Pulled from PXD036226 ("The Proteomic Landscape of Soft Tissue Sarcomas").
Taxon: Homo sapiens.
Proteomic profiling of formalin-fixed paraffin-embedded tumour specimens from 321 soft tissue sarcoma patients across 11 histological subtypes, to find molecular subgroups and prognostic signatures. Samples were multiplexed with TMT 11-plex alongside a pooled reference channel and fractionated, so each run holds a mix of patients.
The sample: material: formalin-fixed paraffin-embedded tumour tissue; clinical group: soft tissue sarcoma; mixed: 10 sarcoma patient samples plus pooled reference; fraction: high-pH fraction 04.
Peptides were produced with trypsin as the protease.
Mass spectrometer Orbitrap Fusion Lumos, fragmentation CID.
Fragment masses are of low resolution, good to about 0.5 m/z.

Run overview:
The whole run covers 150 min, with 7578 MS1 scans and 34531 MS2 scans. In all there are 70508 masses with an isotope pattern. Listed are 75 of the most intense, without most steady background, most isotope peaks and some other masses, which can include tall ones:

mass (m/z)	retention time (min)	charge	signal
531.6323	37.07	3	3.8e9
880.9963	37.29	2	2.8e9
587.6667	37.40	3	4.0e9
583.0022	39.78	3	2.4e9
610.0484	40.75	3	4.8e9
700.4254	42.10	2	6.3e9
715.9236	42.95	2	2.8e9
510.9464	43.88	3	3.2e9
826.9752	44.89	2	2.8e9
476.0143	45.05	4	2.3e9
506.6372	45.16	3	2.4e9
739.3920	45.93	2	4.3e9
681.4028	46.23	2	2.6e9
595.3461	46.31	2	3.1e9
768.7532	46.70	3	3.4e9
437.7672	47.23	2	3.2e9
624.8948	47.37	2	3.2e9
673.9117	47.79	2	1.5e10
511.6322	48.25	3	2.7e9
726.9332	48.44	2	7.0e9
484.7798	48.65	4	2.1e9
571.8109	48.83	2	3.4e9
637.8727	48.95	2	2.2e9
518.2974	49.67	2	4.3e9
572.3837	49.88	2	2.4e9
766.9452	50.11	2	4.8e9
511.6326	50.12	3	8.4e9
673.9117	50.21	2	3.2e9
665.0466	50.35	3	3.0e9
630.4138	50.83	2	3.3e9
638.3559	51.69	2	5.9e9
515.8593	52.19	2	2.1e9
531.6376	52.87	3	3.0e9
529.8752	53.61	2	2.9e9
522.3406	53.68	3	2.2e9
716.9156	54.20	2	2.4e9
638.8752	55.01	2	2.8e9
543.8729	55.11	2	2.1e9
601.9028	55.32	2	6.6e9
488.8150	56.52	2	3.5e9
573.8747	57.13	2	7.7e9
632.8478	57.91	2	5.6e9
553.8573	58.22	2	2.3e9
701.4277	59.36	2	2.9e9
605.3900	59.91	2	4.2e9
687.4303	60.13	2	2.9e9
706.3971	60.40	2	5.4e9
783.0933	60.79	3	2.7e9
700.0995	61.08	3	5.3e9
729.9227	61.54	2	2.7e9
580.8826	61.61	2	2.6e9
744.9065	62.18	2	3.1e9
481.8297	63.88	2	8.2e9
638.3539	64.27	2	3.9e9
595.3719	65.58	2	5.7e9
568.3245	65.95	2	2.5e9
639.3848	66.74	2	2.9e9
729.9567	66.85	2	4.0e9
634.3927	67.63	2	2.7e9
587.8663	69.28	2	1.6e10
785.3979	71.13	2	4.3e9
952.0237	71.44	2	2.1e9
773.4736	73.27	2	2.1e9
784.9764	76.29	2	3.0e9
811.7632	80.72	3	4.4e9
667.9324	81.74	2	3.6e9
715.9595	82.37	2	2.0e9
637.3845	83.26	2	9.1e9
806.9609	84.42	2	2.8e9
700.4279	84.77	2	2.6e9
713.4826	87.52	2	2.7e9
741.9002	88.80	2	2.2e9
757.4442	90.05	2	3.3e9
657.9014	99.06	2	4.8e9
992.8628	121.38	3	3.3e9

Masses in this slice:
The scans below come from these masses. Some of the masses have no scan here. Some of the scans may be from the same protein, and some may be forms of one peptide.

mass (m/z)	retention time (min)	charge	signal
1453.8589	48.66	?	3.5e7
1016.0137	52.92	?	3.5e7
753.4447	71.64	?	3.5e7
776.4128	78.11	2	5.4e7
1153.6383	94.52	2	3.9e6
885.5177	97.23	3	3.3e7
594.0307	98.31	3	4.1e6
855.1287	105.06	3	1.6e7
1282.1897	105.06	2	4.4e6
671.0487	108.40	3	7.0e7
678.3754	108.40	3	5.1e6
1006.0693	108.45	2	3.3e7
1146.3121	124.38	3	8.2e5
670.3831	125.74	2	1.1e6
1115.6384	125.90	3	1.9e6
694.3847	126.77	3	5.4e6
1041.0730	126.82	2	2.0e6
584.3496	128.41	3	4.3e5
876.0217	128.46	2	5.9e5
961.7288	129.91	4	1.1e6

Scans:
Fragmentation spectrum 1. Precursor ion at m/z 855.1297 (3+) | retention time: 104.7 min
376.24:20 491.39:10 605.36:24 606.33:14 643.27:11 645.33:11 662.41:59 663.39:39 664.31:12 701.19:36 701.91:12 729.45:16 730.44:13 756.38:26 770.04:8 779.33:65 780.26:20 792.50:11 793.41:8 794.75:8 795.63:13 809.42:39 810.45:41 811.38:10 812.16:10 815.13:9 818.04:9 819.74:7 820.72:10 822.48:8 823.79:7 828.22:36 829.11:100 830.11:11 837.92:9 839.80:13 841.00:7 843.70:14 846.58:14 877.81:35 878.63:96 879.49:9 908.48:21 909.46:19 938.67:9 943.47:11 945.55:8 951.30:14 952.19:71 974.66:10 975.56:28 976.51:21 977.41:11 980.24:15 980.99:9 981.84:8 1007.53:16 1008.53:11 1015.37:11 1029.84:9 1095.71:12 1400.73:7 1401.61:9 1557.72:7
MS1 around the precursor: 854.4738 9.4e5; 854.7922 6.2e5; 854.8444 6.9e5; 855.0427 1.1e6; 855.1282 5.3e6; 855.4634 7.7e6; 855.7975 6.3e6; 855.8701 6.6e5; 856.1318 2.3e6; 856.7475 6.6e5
Assignments:
376.24: y1
491.39: y2
605.36: y3
645.33: y4-NH3
662.41: y4
701.19: b11++
729.45: b12++
770.04: b13-H2O++
779.33: b13++
809.42: y5
828.22: b14++
846.58: b6
877.81: b15++
908.48: y6
975.56: b7
976.51: b7 M+1
980.24: b17++
1007.53: y7
1008.53: y7 M+1
1400.73: b11
Top hit: [TMT6plex]-GMSLN[Deamidated]LEPDNVGVVVFGNDK[TMT6plex]
Confidence: 85%
Also possible: something unlisted (15%)

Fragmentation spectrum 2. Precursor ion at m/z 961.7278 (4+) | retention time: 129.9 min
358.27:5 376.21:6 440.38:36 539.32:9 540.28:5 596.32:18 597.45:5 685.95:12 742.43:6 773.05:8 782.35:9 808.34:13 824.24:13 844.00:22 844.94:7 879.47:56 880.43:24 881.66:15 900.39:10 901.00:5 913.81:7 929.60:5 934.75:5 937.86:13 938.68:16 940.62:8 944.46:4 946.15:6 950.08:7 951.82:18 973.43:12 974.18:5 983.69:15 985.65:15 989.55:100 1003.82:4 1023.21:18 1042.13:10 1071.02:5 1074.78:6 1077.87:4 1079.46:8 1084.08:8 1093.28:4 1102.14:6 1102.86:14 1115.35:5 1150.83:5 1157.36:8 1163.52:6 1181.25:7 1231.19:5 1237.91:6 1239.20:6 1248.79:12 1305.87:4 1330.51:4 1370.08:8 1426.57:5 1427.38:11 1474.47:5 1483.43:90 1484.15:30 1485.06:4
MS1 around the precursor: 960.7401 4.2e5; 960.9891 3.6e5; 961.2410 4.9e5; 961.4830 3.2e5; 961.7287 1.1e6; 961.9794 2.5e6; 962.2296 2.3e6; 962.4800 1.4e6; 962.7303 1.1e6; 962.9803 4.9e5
Assignments: none
Top hit: unassigned

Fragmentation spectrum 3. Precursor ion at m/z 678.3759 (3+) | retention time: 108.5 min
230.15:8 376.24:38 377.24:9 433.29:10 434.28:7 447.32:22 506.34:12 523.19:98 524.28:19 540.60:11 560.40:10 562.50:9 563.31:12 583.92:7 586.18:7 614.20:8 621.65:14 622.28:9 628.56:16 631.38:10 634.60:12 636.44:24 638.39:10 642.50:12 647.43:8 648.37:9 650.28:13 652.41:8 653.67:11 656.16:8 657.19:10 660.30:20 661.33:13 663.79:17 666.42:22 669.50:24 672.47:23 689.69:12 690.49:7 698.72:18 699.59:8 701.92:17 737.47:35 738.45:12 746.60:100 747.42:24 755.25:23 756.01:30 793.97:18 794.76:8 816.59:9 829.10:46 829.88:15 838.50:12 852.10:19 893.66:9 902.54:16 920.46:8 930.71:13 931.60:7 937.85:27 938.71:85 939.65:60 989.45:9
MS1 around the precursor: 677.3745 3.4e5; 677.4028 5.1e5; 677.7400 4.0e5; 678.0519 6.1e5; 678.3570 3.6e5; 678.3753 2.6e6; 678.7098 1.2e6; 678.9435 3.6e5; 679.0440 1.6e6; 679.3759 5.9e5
Assignments: none
Top hit: no peptide assigned

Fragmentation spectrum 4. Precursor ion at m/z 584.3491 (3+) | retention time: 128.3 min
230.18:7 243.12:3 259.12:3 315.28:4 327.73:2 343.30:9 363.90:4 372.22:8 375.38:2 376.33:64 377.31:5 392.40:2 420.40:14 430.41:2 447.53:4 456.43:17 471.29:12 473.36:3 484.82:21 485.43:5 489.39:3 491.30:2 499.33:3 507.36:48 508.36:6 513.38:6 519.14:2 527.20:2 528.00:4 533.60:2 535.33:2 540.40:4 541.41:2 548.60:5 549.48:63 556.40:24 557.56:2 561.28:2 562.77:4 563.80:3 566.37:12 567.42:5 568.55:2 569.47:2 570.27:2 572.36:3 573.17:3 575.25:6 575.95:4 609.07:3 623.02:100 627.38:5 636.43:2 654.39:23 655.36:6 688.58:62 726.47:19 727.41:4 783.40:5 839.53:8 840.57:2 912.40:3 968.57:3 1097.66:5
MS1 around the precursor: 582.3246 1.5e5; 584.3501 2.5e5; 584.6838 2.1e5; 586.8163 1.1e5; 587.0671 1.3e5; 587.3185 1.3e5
Assignments:
327.73: y3++
363.90: b5++
376.33: y1
377.31: y1 M+1
420.40: b6++
484.82: b7++
489.39: y2-H2O
507.36: y2
508.36: y2 M+1
513.38: y6++
549.48: b8++
556.40: b3
557.56: b3 M+1
562.77: y7++
623.02: b9++
627.38: b4
636.43: y3-H2O
654.39: y3
655.36: y3 M+1
688.58: b10++
726.47: b5
727.41: b5 M+1
783.40: y4
839.53: b6
840.57: b6 M+1
912.40: y5
968.57: b7
1097.66: b8
Top hit: [TMT6plex]-NVIAVLEEFMK[TMT6plex]
Confidence: 99%

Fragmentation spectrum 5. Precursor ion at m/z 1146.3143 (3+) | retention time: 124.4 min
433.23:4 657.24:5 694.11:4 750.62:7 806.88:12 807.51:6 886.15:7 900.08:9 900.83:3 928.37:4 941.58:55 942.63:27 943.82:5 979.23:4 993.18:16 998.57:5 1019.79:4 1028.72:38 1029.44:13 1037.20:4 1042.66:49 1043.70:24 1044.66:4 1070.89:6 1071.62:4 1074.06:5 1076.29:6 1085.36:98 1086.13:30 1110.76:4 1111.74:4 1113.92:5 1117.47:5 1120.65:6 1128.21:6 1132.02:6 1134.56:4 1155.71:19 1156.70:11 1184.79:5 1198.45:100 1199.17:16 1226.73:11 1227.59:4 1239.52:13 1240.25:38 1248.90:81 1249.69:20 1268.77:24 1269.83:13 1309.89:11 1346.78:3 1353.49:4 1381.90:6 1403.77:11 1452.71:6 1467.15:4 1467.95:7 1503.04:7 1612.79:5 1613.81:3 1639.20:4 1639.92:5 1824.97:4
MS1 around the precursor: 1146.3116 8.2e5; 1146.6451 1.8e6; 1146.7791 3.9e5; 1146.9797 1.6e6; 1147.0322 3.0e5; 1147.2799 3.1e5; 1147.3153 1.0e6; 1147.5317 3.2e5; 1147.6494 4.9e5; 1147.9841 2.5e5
Assignments:
433.23: y2
806.88: b12++
900.08: b13++
928.37: b14++
941.58: y7
942.63: y7 M+1
993.18: b15++
1028.72: b16++
1042.66: y8
1043.70: y8 M+1
1085.36: b17++
1155.71: y9
1156.70: y9 M+1
1198.45: b19++
1239.52: b20-H2O++
1248.90: b20++
1268.77: y10
1269.83: y10 M+1
1346.78: b22++
1381.90: y11
1612.79: b12
1613.81: b12 M+1
1824.97: y15
Top hit: [TMT6plex]-DSSTWTVDHQLLWGEALLITPVLQAGK[TMT6plex]
Confidence: 99%

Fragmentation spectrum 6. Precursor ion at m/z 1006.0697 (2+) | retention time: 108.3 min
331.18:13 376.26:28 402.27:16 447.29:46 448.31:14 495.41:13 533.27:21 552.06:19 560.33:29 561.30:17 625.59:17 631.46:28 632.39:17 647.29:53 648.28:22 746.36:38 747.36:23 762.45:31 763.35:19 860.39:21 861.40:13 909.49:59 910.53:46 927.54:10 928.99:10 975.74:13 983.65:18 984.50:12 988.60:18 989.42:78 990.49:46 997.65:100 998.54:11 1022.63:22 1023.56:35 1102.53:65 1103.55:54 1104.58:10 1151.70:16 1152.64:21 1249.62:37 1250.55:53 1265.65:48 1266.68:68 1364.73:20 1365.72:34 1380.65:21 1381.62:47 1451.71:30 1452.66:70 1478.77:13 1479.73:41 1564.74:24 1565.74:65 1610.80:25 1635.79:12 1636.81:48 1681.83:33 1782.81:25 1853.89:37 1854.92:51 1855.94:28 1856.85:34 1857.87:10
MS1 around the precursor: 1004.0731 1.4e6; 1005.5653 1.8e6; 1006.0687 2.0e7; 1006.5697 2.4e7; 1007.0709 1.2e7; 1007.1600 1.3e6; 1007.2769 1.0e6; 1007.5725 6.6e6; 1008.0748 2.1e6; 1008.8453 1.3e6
Assignments:
331.18: b1
376.26: y1
402.27: b2
447.29: y2
448.31: y2 M+1
533.27: b3
560.33: y3
631.46: y4
647.29: b4
648.28: b4 M+1
746.36: b5
747.36: b5 M+1
762.45: y5
763.35: y5 M+1
860.39: b6
861.40: b6 M+1
909.49: y6
989.42: b7
990.49: b7 M+1
1022.63: y7
1102.53: b8
1103.55: b8 M+1
1151.70: y8
1249.62: b9
1265.65: y9
1364.73: y10
1380.65: b10
1451.71: b11
1478.77: y11
1564.74: b12
1635.79: b13
Top hit: [TMT6plex]-TAMNVNEIFMAIAK[TMT6plex]
Confidence: 99%

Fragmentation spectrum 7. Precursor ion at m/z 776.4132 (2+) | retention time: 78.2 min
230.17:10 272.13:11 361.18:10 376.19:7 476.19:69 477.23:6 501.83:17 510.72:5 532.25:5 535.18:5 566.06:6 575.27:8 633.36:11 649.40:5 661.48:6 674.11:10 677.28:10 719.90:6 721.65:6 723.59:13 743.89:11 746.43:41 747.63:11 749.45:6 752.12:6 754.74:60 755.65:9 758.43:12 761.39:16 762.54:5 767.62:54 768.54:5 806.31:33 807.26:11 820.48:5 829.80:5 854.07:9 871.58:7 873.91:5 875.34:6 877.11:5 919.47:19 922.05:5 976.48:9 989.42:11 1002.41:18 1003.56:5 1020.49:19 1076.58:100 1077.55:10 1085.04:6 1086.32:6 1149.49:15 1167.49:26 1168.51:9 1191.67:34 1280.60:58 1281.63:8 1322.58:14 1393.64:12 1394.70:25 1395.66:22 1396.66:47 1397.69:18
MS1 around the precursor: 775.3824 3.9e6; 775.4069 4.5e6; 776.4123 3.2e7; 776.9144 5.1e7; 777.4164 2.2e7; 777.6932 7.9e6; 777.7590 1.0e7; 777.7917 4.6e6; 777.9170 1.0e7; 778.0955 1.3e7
Assignments:
272.13: y2
361.18: b1
476.19: b2
477.23: b2 M+1
532.25: y4
535.18: a3
633.36: y5
649.40: a4
677.28: b4
746.43: y6
747.63: y6 M+1
767.62: precursor-H2O++
806.31: b5
807.26: b5 M+1
875.34: y7
919.47: b6
989.42: y8
1002.41: b7-H2O
1020.49: b7
1076.58: y9
1077.55: y9 M+1
1149.49: b8-H2O
1167.49: b8
1168.51: b8 M+1
1191.67: y10
1280.60: b9
1281.63: b9 M+1
Top hit: [TMT6plex]-MDSNELTFIPR
Confidence: 99%

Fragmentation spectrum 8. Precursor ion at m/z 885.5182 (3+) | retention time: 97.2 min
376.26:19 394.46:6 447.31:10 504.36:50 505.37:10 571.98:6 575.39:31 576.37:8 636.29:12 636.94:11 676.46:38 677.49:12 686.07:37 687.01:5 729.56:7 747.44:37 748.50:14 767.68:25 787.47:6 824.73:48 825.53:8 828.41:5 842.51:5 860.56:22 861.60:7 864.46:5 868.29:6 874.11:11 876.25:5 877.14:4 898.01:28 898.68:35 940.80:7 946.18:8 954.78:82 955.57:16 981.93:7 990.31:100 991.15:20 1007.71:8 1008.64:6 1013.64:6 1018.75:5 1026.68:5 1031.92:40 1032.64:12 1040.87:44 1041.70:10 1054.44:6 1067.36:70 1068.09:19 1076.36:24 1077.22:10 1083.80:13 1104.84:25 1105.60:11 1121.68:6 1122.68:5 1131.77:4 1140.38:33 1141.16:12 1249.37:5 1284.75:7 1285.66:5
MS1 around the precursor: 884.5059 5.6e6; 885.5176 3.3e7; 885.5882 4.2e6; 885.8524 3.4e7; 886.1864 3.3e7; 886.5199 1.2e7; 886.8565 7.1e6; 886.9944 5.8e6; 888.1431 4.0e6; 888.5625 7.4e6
Assignments: none
Top hit: no reliable match

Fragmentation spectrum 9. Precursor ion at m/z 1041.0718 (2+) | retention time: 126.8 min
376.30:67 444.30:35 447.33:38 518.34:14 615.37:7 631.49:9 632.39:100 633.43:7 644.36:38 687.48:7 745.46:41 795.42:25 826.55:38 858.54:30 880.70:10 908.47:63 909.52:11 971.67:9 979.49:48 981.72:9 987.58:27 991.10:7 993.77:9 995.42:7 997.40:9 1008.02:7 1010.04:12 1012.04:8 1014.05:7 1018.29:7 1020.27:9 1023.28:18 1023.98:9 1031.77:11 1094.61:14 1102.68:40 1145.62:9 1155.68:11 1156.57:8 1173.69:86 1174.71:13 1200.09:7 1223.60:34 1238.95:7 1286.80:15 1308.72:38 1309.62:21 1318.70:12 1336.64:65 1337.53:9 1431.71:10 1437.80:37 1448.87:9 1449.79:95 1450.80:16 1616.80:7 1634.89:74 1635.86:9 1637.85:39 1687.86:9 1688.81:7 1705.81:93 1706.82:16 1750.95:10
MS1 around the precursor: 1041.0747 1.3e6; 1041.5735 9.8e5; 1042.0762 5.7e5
Assignments:
376.30: y1
444.30: b2
447.33: y2
518.34: y3
615.37: y4-NH3
632.39: y4
633.43: y4 M+1
644.36: b4
745.46: y5
795.42: b5
858.54: y6
908.47: b6
909.52: b6 M+1
979.49: b7
987.58: y7
1094.61: b8
1102.68: y8
1155.68: y9-H2O
1156.57: y9-H2O M+1
1173.69: y9
1174.71: y9 M+1
1223.60: b9
1286.80: y10
1318.70: b10-H2O
1336.64: b10
1337.53: b10 M+1
1431.71: b11-H2O
1437.80: y11
1449.79: b11
1450.80: b11 M+1
1616.80: b13-H2O
1634.89: b13
1635.86: b13 M+1
1637.85: y13
1687.86: b14-H2O
1705.81: b14
1706.82: b14 M+1
1750.95: y14
Top hit: [TMT6plex]-TIAEC[Trioxidation]LADELINAAK[TMT6plex]
Confidence: 90%

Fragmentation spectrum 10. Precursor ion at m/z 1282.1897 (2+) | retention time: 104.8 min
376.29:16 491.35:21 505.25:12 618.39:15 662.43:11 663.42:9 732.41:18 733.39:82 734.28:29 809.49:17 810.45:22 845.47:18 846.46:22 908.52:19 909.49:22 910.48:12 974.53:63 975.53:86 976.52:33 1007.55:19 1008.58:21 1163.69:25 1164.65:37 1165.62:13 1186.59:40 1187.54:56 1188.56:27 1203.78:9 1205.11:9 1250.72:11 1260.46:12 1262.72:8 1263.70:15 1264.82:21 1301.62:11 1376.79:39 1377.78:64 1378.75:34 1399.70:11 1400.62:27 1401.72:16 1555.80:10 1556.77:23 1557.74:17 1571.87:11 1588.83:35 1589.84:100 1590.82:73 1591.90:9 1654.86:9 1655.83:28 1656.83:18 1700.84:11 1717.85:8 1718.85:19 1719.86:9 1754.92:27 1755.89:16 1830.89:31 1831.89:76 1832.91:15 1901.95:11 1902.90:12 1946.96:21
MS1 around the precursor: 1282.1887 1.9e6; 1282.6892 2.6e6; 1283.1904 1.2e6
Assignments:
376.29: y1
491.35: y2
505.25: b3
618.39: b4
662.43: y4
733.39: b5
734.28: b5 M+1
809.49: y5
846.46: b6
908.52: y6
975.53: b7
976.52: b7 M+1
1007.55: y7
1163.69: y9
1187.54: b9
1188.56: b9 M+1
1262.72: y10
1301.62: b10
1376.79: y11
1400.62: b11
1401.72: b11 M+1
1556.77: b13
1557.74: b13 M+1
1571.87: y13-NH3
1588.83: y13
1655.83: b14
1656.83: b14 M+1
1700.84: y14-NH3
1717.85: y14
1754.92: b15
1755.89: b15 M+1
1830.89: y15
1901.95: b16
1902.90: b16 M+1
Top hit: [TMT6plex]-GMSLN[Deamidated]LEPDNVGVVVFGNDK[TMT6plex]
Confidence: 45%
Also possible: [TMT6plex]-GMSLNLEPDN[Deamidated]VGVVVFGNDK[TMT6plex] (45%)
Same sequence; the site is what is uncertain.

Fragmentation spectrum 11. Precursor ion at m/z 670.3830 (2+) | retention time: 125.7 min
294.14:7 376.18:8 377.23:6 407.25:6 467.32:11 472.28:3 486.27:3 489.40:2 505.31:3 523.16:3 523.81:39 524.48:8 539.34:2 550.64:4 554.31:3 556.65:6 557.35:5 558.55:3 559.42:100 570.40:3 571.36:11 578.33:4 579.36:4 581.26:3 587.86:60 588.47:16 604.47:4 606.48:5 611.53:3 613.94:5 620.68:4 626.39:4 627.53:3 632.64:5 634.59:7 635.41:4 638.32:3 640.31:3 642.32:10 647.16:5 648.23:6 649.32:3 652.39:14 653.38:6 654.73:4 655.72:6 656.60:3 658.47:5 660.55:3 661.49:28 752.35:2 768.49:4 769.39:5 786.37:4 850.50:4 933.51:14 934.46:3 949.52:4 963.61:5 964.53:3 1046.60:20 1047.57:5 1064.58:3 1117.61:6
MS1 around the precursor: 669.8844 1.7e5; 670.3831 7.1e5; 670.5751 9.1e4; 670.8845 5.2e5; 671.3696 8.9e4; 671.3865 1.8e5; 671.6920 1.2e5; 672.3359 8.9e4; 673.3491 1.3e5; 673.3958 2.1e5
Assignments:
294.14: y3
407.25: y4
472.28: b2
554.31: y5
571.36: b3
661.49: precursor-H2O++
752.35: y7-NH3
768.49: b5-H2O
786.37: b5
850.50: y8-H2O
933.51: b6
934.46: b6 M+1
963.61: y9-H2O
1046.60: b7
1047.57: b7 M+1
1117.61: b8
Top hit: [TMT6plex]-EIVTNFLAGF
Confidence: 99%

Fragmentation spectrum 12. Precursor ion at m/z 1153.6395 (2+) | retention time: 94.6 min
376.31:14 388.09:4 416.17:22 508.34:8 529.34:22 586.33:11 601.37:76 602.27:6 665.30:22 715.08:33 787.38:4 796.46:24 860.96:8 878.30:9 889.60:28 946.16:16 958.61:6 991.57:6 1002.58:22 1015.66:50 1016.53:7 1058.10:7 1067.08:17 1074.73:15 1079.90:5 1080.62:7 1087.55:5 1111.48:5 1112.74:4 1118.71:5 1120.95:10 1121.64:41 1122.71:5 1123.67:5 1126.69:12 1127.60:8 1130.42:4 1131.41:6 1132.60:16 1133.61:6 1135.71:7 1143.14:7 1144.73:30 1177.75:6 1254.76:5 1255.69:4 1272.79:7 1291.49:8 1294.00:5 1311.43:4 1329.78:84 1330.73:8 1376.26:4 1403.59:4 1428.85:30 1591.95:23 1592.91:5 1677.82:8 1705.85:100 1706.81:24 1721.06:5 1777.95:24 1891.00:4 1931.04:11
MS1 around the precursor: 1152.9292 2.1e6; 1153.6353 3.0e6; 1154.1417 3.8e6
Assignments:
376.31: y1
388.09: a3
416.17: b3
529.34: b4
586.33: b5
601.37: y3
602.27: y3 M+1
665.30: y8++
715.08: y9++
796.46: y10++
860.96: y11++
878.30: b7
889.60: y12++
946.16: y13++
958.61: y4
1002.58: y14++
1015.66: y5
1058.10: y15-H2O++
1067.08: y15++
1126.69: y6-H2O
1127.60: y6-H2O M+1
1144.73: y6
1254.76: y7-H2O
1272.79: y7
1291.49: b11
1329.78: y8
1330.73: y8 M+1
1428.85: y9
1591.95: y10
1592.91: y10 M+1
1677.82: a13
1705.85: b13
1706.81: b13 M+1
1721.06: y11
1777.95: y12
1891.00: y13
1931.04: b15
Top hit: [Acetyl]-MELLGEYVGQEGK[TMT6plex]PQK[TMT6plex]
Confidence: 99%

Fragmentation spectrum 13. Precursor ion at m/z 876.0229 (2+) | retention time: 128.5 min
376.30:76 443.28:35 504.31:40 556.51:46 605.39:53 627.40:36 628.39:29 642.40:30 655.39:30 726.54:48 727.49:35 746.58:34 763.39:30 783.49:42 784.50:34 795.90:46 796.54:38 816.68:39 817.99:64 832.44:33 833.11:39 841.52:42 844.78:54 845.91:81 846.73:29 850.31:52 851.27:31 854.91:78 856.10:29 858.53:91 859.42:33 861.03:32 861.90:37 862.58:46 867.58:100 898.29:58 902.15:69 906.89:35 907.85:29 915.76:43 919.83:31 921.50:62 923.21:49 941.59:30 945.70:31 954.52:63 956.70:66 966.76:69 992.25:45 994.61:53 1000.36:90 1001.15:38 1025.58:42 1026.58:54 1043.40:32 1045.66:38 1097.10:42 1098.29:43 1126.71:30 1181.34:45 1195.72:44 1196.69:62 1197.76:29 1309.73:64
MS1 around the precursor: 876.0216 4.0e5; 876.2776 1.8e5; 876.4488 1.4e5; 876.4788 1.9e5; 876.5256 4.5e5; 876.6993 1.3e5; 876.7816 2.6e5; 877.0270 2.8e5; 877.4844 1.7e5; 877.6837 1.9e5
The same neutral mass as scan 4, at another charge and at about the same time. The peaks in common include that scan's b3, b4, b5, y1 and y4.
Assignments:
376.30: y1
443.28: b2
556.51: b3
627.40: b4
726.54: b5
783.49: y4
1025.58: y6
1195.72: y8
Top hit: [TMT6plex]-NVIAVLEEFMK[TMT6plex]
Confidence: 90%

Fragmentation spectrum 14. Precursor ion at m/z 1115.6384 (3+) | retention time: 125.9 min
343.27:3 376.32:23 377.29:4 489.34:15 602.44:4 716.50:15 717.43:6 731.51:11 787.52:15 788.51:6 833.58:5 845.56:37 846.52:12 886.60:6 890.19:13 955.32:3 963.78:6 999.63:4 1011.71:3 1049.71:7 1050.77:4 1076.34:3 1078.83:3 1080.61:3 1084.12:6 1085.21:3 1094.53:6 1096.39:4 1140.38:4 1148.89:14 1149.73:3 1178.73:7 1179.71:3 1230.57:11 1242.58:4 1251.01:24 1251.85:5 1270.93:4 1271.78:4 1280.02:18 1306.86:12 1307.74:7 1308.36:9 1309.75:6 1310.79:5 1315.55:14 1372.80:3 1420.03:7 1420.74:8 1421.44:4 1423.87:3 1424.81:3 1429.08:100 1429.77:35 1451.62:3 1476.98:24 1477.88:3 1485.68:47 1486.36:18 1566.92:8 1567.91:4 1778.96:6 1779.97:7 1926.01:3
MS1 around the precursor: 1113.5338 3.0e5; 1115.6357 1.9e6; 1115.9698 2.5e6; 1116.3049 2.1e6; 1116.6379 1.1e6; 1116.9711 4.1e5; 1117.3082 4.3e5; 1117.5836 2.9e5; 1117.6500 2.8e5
Assignments:
343.27: b1
376.32: y1
377.29: y1 M+1
489.34: y2
602.44: y3
716.50: y4
717.43: y4 M+1
731.51: b5
787.52: y5
788.51: y5 M+1
833.58: b14++
845.56: b6
846.52: b6 M+1
886.60: y6
890.19: b15++
963.78: b16++
999.63: b8
1049.71: y7
1050.77: y7 M+1
1084.12: b18++
1148.89: b19++
1178.73: y8
1179.71: y8 M+1
1230.57: b20++
1251.01: y20++
1280.02: b21++
1306.86: y9
1309.75: b11
1310.79: b11 M+1
1315.55: b22++
1423.87: b12
1424.81: b12 M+1
1429.08: b24++
1485.68: b25++
1566.92: y11
1567.91: y11 M+1
1778.96: b15
1779.97: b15 M+1
1926.01: b16
Top hit: [TMT6plex]-ISTSLNPGNPVNNQIFLQEYVANLLK[TMT6plex]
Confidence: 99%

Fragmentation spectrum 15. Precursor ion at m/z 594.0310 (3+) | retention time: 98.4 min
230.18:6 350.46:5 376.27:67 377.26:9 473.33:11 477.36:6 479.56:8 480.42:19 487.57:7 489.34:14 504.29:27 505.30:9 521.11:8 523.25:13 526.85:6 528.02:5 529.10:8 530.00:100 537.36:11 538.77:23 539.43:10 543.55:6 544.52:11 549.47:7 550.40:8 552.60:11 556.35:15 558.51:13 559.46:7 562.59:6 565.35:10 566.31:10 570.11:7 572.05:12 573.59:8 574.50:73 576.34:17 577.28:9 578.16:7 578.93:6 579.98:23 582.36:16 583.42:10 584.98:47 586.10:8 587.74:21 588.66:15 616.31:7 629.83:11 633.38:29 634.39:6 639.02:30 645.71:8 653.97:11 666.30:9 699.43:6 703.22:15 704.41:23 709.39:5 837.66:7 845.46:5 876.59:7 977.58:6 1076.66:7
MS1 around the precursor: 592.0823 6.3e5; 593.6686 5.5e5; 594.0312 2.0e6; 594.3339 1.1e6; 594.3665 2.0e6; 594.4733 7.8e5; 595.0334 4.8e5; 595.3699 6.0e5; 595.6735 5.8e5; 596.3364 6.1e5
Assignments:
376.27: y1
377.26: y1 M+1
480.42: b7-H2O++
489.34: b7++
504.29: y2
505.30: y2 M+1
530.00: b8-H2O++
538.77: b8++
549.47: a3
565.35: b9-H2O++
574.50: b9++
616.31: y3-NH3
629.83: b10-H2O++
633.38: y3
634.39: y3 M+1
639.02: b10++
703.22: b11++
704.41: y4
876.59: b6
977.58: b7
1076.66: b8
Top hit: [TMT6plex]-LFSSIVTVAEQK[TMT6plex]
Confidence: 99%

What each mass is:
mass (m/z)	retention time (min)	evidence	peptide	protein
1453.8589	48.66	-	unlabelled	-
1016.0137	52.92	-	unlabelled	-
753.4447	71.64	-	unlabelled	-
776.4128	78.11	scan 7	[TMT6plex]-MDSNELTFIPR	ISLR
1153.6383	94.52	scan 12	[Acetyl]-MELLGEYVGQEGK[TMT6plex]PQK[TMT6plex]	GON7
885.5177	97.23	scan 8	unlabelled	-
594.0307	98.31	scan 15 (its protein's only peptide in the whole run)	[TMT6plex]-LFSSIVTVAEQK[TMT6plex]	DUS2 (rests on one peptide)
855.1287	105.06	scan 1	[TMT6plex]-GMSLN[Deamidated]LEPDNVGVVVFGNDK[TMT6plex]	ATP5F1A
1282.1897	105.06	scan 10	[TMT6plex]-GMSLN[Deamidated]LEPDNVGVVVFGNDK[TMT6plex] (site uncertain)	ATP5F1A
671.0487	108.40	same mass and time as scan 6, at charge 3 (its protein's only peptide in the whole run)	[TMT6plex]-TAMNVNEIFMAIAK[TMT6plex]	RAB5C (rests on one peptide)
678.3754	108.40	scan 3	unlabelled	-
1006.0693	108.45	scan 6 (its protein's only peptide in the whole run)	[TMT6plex]-TAMNVNEIFMAIAK[TMT6plex]	RAB5C (rests on one peptide)
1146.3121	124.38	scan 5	[TMT6plex]-DSSTWTVDHQLLWGEALLITPVLQAGK[TMT6plex]	GAA
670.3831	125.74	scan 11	[TMT6plex]-EIVTNFLAGF	ATP5F1A
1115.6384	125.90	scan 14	[TMT6plex]-ISTSLNPGNPVNNQIFLQEYVANLLK[TMT6plex]	XPO1
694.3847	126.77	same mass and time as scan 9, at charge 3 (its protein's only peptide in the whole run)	[TMT6plex]-TIAEC[Trioxidation]LADELINAAK[TMT6plex]	RPS5 (rests on one peptide)
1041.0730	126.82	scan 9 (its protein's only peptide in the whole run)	[TMT6plex]-TIAEC[Trioxidation]LADELINAAK[TMT6plex]	RPS5 (rests on one peptide)
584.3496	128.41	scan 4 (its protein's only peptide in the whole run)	[TMT6plex]-NVIAVLEEFMK[TMT6plex]	C17orf75 (rests on one peptide)
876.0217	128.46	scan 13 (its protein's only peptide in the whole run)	[TMT6plex]-NVIAVLEEFMK[TMT6plex]	C17orf75 (rests on one peptide)
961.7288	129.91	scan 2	unlabelled	-

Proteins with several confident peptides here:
- Scans 1, 10 and 11: 2 peptides of ATP synthase F(1) complex subunit alpha, mitochondrial (ATP5F1A, P25705). These scans cover residues 104-123 and 542-551 of its 553 residues.